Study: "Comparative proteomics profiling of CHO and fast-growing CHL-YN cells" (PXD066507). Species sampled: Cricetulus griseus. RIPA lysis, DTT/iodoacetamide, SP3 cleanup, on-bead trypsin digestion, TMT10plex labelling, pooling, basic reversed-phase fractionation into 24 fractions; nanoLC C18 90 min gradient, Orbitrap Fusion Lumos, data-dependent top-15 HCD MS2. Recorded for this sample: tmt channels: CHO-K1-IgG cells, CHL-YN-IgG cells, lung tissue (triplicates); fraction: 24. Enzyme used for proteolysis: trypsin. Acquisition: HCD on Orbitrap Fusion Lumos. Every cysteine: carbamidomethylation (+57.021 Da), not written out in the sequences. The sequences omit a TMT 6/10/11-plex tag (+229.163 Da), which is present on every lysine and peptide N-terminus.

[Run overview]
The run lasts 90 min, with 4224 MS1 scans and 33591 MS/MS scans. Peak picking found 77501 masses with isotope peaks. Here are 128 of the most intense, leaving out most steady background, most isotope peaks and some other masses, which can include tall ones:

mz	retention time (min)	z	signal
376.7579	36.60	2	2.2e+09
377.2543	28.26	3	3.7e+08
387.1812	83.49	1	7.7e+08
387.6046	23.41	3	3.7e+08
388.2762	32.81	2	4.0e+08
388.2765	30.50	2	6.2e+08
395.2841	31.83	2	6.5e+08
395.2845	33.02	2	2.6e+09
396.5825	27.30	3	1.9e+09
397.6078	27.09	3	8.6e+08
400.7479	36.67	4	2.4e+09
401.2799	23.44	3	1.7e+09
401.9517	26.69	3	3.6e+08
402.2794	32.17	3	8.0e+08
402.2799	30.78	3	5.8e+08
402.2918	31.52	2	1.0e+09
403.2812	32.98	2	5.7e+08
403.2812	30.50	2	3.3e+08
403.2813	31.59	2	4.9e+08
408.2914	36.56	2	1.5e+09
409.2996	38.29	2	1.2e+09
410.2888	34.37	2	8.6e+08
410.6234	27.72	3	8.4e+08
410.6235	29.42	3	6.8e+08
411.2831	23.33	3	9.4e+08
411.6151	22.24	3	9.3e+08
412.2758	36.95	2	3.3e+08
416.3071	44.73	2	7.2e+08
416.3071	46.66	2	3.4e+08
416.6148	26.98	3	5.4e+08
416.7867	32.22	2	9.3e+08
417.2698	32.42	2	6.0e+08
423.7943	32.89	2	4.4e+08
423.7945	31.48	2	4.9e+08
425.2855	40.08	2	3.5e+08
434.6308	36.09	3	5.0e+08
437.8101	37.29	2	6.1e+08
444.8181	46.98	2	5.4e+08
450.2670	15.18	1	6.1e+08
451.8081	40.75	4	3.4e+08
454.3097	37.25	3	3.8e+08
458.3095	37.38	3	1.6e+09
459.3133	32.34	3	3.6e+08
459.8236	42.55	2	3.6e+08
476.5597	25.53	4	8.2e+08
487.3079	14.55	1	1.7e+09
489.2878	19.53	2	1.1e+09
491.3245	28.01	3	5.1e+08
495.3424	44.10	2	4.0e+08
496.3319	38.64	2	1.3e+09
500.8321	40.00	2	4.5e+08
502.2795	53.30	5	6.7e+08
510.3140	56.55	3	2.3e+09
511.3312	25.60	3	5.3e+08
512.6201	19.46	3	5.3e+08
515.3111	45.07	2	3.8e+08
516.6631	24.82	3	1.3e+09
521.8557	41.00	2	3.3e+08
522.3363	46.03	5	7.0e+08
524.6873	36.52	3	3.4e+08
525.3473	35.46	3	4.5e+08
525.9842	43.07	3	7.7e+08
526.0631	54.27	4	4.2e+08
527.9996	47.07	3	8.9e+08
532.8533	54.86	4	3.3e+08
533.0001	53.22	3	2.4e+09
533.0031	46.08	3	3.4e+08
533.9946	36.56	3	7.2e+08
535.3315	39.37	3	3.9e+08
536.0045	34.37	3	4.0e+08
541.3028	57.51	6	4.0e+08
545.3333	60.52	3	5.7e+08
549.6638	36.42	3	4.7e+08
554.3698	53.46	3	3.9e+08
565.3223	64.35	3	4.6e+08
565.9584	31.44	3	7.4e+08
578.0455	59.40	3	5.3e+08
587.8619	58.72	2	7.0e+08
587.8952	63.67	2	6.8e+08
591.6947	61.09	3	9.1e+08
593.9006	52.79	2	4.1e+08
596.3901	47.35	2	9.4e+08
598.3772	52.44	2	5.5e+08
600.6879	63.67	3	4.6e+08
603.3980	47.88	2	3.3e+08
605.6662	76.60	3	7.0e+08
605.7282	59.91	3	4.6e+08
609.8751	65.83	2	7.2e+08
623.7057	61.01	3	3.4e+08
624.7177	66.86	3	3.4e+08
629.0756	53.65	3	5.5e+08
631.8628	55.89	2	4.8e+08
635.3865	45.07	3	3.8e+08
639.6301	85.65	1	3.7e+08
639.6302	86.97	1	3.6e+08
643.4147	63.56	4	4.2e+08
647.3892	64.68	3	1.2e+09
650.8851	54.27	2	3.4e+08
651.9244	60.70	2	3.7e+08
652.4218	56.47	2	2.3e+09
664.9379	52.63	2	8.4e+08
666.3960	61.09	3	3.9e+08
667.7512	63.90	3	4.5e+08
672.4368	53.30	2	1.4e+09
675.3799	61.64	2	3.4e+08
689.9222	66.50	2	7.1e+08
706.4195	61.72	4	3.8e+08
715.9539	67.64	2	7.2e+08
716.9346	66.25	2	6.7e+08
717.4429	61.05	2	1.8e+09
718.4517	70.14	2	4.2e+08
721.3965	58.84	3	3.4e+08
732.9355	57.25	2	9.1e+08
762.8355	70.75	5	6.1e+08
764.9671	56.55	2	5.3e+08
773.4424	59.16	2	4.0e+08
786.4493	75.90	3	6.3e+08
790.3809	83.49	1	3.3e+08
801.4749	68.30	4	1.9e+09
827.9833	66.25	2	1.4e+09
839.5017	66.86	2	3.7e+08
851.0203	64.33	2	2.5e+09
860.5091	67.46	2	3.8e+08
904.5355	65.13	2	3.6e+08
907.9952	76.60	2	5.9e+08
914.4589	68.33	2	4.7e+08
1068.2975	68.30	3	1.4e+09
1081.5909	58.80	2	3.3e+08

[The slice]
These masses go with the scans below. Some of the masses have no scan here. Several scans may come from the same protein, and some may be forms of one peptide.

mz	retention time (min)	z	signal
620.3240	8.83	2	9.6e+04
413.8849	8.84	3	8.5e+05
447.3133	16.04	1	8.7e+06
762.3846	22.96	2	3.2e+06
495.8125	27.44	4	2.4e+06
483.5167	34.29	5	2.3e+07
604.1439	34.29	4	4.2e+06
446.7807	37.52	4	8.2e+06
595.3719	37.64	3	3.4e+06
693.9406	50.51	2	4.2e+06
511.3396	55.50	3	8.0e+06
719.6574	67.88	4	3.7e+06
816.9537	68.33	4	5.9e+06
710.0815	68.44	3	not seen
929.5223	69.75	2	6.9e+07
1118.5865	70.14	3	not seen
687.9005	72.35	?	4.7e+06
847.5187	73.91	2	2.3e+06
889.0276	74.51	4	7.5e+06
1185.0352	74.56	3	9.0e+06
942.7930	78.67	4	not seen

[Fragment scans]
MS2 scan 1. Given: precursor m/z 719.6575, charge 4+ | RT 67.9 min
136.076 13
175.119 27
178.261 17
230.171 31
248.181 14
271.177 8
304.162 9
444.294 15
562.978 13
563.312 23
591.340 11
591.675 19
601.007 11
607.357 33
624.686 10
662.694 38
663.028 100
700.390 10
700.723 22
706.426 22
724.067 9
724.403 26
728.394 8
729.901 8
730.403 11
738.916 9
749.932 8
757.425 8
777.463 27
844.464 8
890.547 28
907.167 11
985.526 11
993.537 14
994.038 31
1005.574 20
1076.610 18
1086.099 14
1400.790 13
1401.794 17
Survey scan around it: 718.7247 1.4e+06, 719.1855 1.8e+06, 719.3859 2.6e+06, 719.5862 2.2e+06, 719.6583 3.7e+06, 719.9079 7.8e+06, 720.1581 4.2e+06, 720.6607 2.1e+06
Proposed sequence: DRPFMGGQKPNLADLAVYGVLR
Certainty: very high
Protein: Prostaglandin E synthase 2 (Ptges2, A0A8C2M156)
Annotation: 136.076 = immonium Y | 175.119 = y1+ | 230.171 = whole tag | 271.177 = y2-NH3+ | 444.294 = y4+ | 562.978 = b11+++ | 563.312 = b11+++ M+1 | 607.357 = y5+ | 662.694 = b14+++ | 700.390 = b15+++ | 700.723 = b15+++ M+1 | 706.426 = y6+ | 724.067 = b16+++ | 728.394 = b4-NH3+ | 729.901 = b9-NH3++ | 730.403 = b9-NH3++ M+1 | 777.463 = y7+ | 890.547 = y8+ | 993.537 = b14++ | 994.038 = b14++ M+1 | 1005.574 = y9+ | 1076.610 = y10+ | 1400.790 = y13+ | 1401.794 = y13+ M+1

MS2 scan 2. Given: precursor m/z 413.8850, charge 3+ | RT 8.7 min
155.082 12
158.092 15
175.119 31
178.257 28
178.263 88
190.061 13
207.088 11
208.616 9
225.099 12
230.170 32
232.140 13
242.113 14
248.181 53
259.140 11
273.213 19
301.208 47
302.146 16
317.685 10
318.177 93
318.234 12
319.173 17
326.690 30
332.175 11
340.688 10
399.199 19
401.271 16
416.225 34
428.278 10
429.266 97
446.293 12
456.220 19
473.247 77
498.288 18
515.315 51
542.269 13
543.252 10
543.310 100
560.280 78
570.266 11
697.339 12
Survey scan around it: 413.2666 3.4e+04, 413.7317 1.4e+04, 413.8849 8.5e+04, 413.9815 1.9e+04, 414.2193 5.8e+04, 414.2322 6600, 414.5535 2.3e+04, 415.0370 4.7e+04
Proposed sequence: AQNHSGPSGR
Certainty: very high
Protein: Leukocyte receptor cluster member 8-like (I79_019720, G3I858)
Annotation: 155.082 = GP internal | 158.092 = y1-NH3+ | 175.119 = y1+ | 207.088 = HS-H2O internal | 208.616 = y4++ | 225.099 = HS internal | 230.170 = whole tag | 232.140 = y2+ | 242.113 = SGP internal | 273.213 = a1+ | 301.208 = b1+ | 302.146 = y3-NH3+ | 319.173 = y3+ | 332.175 = b4-NH3++ | 340.688 = b4++ | 399.199 = y4-NH3+ | 401.271 = a2+ | 416.225 = y4+ | 429.266 = b2+ | 456.220 = y5-NH3+ | 473.247 = y5+ | 515.315 = a3+ | 542.269 = y6-H2O+ | 543.252 = y6-NH3+ | 543.310 = b3+ | 560.280 = y6+ | 697.339 = y7+

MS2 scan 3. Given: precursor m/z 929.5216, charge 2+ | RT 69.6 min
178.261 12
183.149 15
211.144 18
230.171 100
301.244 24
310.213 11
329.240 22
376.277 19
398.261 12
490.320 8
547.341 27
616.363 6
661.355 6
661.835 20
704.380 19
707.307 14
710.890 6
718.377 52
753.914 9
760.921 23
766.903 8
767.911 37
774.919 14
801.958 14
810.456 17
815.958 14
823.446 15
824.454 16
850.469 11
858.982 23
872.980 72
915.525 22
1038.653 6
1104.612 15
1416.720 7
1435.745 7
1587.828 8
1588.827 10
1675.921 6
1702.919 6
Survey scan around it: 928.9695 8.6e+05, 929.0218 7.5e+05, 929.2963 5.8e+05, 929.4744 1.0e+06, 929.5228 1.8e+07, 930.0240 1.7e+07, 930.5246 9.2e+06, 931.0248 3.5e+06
Proposed sequence: unidentified

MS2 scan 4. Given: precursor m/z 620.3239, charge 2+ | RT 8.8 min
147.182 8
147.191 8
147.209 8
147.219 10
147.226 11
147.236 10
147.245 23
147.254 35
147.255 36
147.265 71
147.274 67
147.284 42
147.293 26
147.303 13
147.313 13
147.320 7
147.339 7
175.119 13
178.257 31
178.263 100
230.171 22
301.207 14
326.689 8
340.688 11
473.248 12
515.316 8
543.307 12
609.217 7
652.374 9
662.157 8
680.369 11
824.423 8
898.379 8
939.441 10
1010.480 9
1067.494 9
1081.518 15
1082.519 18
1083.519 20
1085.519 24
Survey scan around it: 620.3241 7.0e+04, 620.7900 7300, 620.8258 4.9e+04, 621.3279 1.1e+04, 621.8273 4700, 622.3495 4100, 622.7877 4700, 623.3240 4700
Same neutral mass as scan 2, at another charge and at about the same time. The peaks in common include scan 2's b1+, b3+, y1+ and y5+.
Proposed sequence: AQNHSGPSGR
Certainty: high
Protein: Leukocyte receptor cluster member 8-like (I79_019720, G3I858)
Annotation: 175.119 = y1+ | 230.171 = whole tag | 301.207 = b1+ | 473.248 = y5+ | 515.316 = a3+ | 543.307 = b3+ | 652.374 = a4+ | 680.369 = b4+ | 824.423 = b6+ | 939.441 = y9+

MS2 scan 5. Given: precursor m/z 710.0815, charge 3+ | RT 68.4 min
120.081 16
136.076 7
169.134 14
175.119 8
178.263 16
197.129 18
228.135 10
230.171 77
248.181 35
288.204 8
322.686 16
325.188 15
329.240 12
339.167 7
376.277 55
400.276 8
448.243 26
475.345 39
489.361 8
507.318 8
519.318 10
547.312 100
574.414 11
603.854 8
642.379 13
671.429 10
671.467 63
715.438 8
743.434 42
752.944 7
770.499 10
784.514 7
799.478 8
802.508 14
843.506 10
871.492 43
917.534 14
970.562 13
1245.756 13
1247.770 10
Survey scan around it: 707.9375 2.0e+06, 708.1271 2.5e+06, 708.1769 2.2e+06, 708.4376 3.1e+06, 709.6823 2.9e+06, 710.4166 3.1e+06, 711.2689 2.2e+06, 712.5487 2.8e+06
Proposed sequence: SMVPVQVQLDMPVVK
Certainty: very high
Protein: Regulator of chromosome condensation (Rcc1, A0A9J7JUE9)
Annotation: 169.134 = VP-CO internal | 197.129 = VP internal | 228.135 = VQ internal | 230.171 = whole tag | 325.188 = PVQ internal | 376.277 = y1+ | 448.243 = b2+ | 475.345 = y2+ | 519.318 = a3+ | 547.312 = b3+ | 574.414 = y3+ | 671.467 = y4+ | 715.438 = a5+ | 743.434 = b5+ | 802.508 = y5+ | 871.492 = b6+ | 917.534 = y6+ | 970.562 = b7+

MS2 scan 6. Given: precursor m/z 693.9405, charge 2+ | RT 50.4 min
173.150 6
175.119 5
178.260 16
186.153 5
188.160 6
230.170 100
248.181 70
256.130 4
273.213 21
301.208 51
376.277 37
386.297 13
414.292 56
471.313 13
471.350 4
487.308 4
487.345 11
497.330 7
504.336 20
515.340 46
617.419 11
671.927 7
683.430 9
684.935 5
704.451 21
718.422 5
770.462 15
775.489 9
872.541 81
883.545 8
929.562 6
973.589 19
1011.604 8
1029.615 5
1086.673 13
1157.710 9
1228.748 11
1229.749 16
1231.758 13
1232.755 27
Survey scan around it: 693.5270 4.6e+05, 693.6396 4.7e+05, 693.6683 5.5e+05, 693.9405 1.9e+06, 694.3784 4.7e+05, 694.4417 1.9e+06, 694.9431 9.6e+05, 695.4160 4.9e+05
Proposed sequence: ALTPASLQK
Certainty: very high
Protein: Anaphase-promoting complex subunit 5 (I79_004289, G3H244)
Annotation: 230.170 = whole tag | 256.130 = PAS internal | 273.213 = a1+ | 301.208 = b1+ | 376.277 = y1+ | 386.297 = a2+ | 414.292 = b2+ | 487.308 = y2-NH3+ | 487.345 = a3+ | 497.330 = b3-H2O+ | 504.336 = y2+ | 515.340 = b3+ | 617.419 = y3+ | 683.430 = b5+ | 684.935 = prec-H2O++ | 704.451 = y4+ | 770.462 = b6+ | 775.489 = y5+ | 872.541 = y6+ | 883.545 = b7+ | 973.589 = y7+ | 1011.604 = b8+ | 1086.673 = y8+

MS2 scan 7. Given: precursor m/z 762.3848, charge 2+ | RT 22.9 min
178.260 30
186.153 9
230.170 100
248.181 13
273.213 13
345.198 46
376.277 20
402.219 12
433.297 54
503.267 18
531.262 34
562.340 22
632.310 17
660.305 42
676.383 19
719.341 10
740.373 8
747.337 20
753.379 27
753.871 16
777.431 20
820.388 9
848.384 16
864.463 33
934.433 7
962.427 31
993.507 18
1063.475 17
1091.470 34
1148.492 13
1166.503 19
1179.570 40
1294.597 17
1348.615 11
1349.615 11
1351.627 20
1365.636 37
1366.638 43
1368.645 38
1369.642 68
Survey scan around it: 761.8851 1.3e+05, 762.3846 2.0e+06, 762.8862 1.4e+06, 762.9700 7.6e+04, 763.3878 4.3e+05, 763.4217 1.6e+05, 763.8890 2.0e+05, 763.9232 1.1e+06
Proposed sequence: DGEESTNEGK
Certainty: very high
Protein: Proline and serine-rich protein 1 (Proser1, A0A9J7F9K5)
Annotation: 230.170 = whole tag | 345.198 = b1+ | 376.277 = y1+ | 402.219 = b2+ | 433.297 = y2+ | 503.267 = a3+ | 531.262 = b3+ | 562.340 = y3+ | 632.310 = a4+ | 660.305 = b4+ | 676.383 = y4+ | 719.341 = a5+ | 747.337 = b5+ | 753.379 = prec-H2O++ | 753.871 = prec-NH3++ | 777.431 = y5+ | 820.388 = a6+ | 848.384 = b6+ | 864.463 = y6+ | 934.433 = a7+ | 962.427 = b7+ | 993.507 = y7+ | 1063.475 = a8+ | 1091.470 = b8+ | 1148.492 = b9+ | 1179.570 = y9+

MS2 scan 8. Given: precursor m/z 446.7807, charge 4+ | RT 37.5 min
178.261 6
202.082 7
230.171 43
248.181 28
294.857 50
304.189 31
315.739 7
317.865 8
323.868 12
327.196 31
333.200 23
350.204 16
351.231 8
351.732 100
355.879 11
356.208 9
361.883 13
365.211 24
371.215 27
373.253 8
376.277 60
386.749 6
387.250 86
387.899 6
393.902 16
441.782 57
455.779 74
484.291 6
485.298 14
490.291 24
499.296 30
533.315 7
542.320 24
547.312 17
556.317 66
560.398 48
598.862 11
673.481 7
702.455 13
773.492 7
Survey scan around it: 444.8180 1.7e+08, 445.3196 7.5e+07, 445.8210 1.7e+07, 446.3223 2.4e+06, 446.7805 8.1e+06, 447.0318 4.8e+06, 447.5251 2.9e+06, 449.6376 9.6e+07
Proposed sequence: KDAHSNLLAK
Certainty: very high
Protein: Nipsnap homolog 2 (Nipsnap2, A0A8C2N348)
Annotation: 202.082 = SN internal | 230.171 = whole tag | 304.189 = b4+++ | 333.200 = b5+++ | 351.732 = b2++ | 371.215 = b6+++ | 376.277 = y1+ | 387.250 = b3++ | 455.779 = b4++ | 490.291 = b5-H2O++ | 499.296 = b5++ | 533.315 = y8-NH3++ | 547.312 = b6-H2O++ | 556.317 = b6++ | 560.398 = y3+ | 673.481 = y4+ | 702.455 = b2+ | 773.492 = b3+

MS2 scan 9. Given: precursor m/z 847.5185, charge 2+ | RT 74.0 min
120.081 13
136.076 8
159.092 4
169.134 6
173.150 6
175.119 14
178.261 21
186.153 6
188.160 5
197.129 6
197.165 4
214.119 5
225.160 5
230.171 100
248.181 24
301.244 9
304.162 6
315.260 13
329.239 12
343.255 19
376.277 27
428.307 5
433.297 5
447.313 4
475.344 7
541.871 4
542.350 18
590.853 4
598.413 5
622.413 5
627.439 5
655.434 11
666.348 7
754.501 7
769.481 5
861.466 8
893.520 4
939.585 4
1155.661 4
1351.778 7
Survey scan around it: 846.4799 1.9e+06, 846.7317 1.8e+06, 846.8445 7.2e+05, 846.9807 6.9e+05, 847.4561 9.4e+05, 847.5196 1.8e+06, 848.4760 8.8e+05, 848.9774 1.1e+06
Proposed sequence: LPVSEGIFFVK
Certainty: very high
Protein: Alpha-mannosidase (H671_3g9977, A0A061IEI3)
Annotation: 120.081 = immonium F | 230.171 = whole tag | 315.260 = a1+ | 343.255 = b1+ | 376.277 = y1+ | 475.344 = y2+ | 622.413 = y3+ | 769.481 = y4+ | 939.585 = y6+ | 1155.661 = y8+ | 1351.778 = y10+

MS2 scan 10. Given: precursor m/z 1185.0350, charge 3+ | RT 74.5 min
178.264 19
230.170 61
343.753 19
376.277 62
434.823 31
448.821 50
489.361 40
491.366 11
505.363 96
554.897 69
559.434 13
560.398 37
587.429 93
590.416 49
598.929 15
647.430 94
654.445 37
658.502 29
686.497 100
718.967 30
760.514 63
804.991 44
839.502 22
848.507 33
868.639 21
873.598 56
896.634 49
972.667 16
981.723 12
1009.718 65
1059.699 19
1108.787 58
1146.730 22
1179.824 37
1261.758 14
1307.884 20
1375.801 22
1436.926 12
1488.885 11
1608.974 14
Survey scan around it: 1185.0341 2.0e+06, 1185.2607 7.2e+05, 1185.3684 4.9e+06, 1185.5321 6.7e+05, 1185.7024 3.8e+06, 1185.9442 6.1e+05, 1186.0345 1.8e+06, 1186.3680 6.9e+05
Proposed sequence: KVPILVAQEGDSLQQLNDSSVIISALK
Certainty: very high
Protein: Prostaglandin E synthase 2 (Ptges2, A0A8C2M156)
Annotation: 230.170 = whole tag | 343.753 = b2++ | 376.277 = y1+ | 448.821 = b4++ | 489.361 = y2+ | 505.363 = b5++ | 554.897 = b6++ | 559.434 = a1+ | 560.398 = y3+ | 587.429 = b1+ | 590.416 = b7++ | 647.430 = y4+ | 654.445 = b8++ | 658.502 = a2+ | 686.497 = b2+ | 718.967 = b9++ | 760.514 = y5+ | 804.991 = b11++ | 839.502 = b12-H2O++ | 848.507 = b12++ | 868.639 = a4+ | 873.598 = y6+ | 896.634 = b4+ | 972.667 = y7+ | 981.723 = a5+ | 1009.718 = b5+ | 1059.699 = y8+ | 1108.787 = b6+ | 1146.730 = y9+ | 1179.824 = b7+ | 1261.758 = y10+ | 1307.884 = b8+ | 1375.801 = y11+ | 1436.926 = b9+ | 1488.885 = y12+ | 1608.974 = b11+

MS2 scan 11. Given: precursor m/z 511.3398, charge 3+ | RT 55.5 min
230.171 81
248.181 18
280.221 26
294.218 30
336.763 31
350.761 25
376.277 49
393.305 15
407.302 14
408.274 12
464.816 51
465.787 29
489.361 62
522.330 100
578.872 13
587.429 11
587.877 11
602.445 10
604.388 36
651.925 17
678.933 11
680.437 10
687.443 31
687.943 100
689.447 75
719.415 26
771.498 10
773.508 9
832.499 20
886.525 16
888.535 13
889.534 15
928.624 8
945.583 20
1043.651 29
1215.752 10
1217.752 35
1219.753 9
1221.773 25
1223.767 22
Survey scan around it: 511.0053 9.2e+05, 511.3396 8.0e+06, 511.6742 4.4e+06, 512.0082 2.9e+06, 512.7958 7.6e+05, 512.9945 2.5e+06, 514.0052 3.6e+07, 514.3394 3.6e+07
Proposed sequence: KLLDDIK
Certainty: very high
Protein: Syntaxin-binding protein 3 (Stxbp3, G3IK27)
Annotation: 230.171 = whole tag | 294.218 = b1++ | 350.761 = b2++ | 376.277 = y1+ | 407.302 = b3++ | 464.816 = b4++ | 489.361 = y2+ | 522.330 = b5++ | 578.872 = b6++ | 587.429 = b1+ | 604.388 = y3+ | 719.415 = y4+ | 832.499 = y5+ | 928.624 = b4+ | 945.583 = y6+ | 1043.651 = b5+

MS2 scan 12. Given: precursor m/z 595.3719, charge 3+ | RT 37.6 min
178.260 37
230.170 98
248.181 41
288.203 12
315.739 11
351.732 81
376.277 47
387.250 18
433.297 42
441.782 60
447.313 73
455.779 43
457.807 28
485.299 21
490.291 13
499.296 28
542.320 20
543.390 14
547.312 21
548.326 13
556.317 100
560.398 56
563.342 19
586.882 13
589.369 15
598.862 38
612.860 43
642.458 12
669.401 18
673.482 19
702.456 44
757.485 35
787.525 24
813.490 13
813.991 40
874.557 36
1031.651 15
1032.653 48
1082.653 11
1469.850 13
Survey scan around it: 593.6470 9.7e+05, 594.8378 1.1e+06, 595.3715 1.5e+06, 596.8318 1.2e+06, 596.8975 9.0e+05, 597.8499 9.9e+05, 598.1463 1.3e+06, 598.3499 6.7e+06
The same neutral mass as scan 8, in a different charge state and at about the same time. Recurring here: scan 8's b2++, b3++, b4++, b5++, b6++, y1+, y3+ and y4+.
Proposed sequence: KDAHSNLLAK
Certainty: very high
Protein: Nipsnap homolog 2 (Nipsnap2, A0A8C2N348)
Annotation: 230.170 = whole tag | 351.732 = b2++ | 376.277 = y1+ | 387.250 = b3++ | 447.313 = y2+ | 455.779 = b4++ | 490.291 = b5-H2O++ | 499.296 = b5++ | 547.312 = b6-H2O++ | 556.317 = b6++ | 560.398 = y3+ | 589.369 = prec-H2O+++ | 612.860 = b7++ | 669.401 = b8++ | 673.482 = y4+ | 702.456 = b2+ | 787.525 = y5+ | 874.557 = y6+ | 1082.653 = y8+

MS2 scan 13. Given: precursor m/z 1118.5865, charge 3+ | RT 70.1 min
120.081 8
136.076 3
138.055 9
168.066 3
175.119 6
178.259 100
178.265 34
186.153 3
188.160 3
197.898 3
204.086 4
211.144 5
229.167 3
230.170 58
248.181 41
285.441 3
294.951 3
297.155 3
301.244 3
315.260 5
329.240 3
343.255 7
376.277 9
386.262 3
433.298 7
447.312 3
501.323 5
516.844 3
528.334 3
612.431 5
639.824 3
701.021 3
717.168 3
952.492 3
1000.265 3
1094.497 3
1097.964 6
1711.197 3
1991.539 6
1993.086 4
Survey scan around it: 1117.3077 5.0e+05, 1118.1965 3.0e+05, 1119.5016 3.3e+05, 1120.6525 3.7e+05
Proposed sequence: no confident match

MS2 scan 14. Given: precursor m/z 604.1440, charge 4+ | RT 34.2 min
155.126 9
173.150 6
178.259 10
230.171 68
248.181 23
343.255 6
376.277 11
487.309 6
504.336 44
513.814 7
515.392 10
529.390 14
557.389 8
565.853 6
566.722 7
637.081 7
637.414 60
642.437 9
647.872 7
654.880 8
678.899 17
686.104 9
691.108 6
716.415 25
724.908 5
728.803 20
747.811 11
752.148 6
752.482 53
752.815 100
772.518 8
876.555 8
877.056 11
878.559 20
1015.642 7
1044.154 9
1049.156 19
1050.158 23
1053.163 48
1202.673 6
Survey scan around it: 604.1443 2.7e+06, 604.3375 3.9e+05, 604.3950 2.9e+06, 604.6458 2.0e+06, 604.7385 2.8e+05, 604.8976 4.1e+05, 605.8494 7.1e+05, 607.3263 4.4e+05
Proposed sequence: IKKPEGKPDQK
Certainty: very high
Protein: Matrin-3 (Matr3, A0A8C2MN99)
Annotation: 230.171 = whole tag | 343.255 = b1+ | 376.277 = y1+ | 487.309 = y2-NH3+ | 504.336 = y2+ | 529.390 = b3++ | 565.853 = y6++ | 566.722 = b7+++ | 637.414 = b9+++ | 642.437 = b5++ | 678.899 = y8++ | 691.108 = y10+++ | 716.415 = y4+

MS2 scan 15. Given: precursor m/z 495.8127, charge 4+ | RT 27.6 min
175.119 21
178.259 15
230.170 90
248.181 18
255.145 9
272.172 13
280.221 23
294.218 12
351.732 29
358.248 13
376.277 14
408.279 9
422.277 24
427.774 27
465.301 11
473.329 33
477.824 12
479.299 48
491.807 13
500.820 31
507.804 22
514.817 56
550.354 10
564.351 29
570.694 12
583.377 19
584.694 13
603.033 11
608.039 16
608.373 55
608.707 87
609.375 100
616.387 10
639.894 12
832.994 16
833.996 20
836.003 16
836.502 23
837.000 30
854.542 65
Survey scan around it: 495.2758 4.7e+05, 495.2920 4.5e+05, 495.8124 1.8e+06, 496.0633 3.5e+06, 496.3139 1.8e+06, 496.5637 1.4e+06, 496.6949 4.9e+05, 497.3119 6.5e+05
Proposed sequence: KDASASAASKK
Certainty: high
Protein: Matrin-3 (Matr3, A0A8C2MN99)
Annotation: 230.170 = whole tag | 294.218 = b1++ | 351.732 = b2++ | 376.277 = y1+ | 639.894 = y9++

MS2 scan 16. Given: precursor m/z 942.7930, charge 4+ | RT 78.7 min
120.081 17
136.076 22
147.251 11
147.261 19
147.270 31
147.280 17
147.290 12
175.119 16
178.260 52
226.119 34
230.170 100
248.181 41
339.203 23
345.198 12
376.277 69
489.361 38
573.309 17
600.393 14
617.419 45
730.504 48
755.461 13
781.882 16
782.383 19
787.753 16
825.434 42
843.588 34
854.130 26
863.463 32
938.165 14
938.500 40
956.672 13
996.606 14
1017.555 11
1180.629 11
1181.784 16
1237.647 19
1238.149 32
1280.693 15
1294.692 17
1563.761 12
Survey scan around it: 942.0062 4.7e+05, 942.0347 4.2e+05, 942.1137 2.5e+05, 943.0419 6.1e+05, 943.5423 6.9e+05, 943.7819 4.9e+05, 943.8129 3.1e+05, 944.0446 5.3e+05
Proposed sequence: DLDELSRYPEDKITPENLPQILLQLK
Certainty: high
Protein: Matrin-3 (Matr3, A0A8C2MN99)
Annotation: 136.076 = immonium Y | 226.119 = PQ internal | 230.170 = whole tag | 339.203 = LPQ internal | 345.198 = b1+ | 376.277 = y1+ | 489.361 = y2+ | 573.309 = b3+ | 600.393 = y3-NH3+ | 617.419 = y3+ | 730.504 = y4+ | 781.882 = b11++ | 782.383 = b11++ M+1 | 825.434 = b17+++ | 843.588 = y5+ | 938.165 = b20+++ | 938.500 = b20+++ M+1 | 956.672 = y6+ | 1180.629 = b16++ | 1181.784 = y8+ | 1237.647 = b17++ | 1238.149 = b17++ M+1

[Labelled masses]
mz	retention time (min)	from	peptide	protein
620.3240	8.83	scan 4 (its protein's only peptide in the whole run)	AQNHSGPSGR	Leukocyte receptor cluster member 8-like (G3I858) (rests on one peptide)
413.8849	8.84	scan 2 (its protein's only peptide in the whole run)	AQNHSGPSGR	Leukocyte receptor cluster member 8-like (G3I858) (rests on one peptide)
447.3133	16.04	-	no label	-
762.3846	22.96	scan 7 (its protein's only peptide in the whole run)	DGEESTNEGK	Proser1 (rests on one peptide)
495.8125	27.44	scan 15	KDASASAASKK	Matr3
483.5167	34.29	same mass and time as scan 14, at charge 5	IKKPEGKPDQK	Matr3
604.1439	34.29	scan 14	IKKPEGKPDQK	Matr3
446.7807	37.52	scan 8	KDAHSNLLAK	Nipsnap2
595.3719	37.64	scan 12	KDAHSNLLAK	Nipsnap2
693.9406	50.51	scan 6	ALTPASLQK	Anaphase-promoting complex subunit 5 (G3H244)
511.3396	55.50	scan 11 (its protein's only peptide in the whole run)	KLLDDIK	Stxbp3 (rests on one peptide)
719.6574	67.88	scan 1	DRPFMGGQKPNLADLAVYGVLR	Ptges2
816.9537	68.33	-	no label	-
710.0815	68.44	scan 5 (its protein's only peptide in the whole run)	SMVPVQVQLDMPVVK	Rcc1 (rests on one peptide)
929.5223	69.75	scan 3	no label	-
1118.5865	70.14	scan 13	no label	-
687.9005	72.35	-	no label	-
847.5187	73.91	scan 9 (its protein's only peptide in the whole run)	LPVSEGIFFVK	Alpha-mannosidase (A0A061IEI3) (rests on one peptide)
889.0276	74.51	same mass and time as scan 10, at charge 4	KVPILVAQEGDSLQQLNDSSVIISALK	Ptges2
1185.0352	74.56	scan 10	KVPILVAQEGDSLQQLNDSSVIISALK	Ptges2
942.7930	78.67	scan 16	DLDELSRYPEDKITPENLPQILLQLK	Matr3

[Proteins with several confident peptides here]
- Scans 1 and 10: 2 peptides of Prostaglandin E synthase 2 (Ptges2, A0A8C2M156). These scans cover residues 146-172 and 320-341 of its 382 residues.
- Scans 14, 15 and 16: 3 peptides of Matrin-3 (Matr3, A0A8C2MN99). These scans cover residues 121-146, 477-487 and 702-712 of its 847 residues.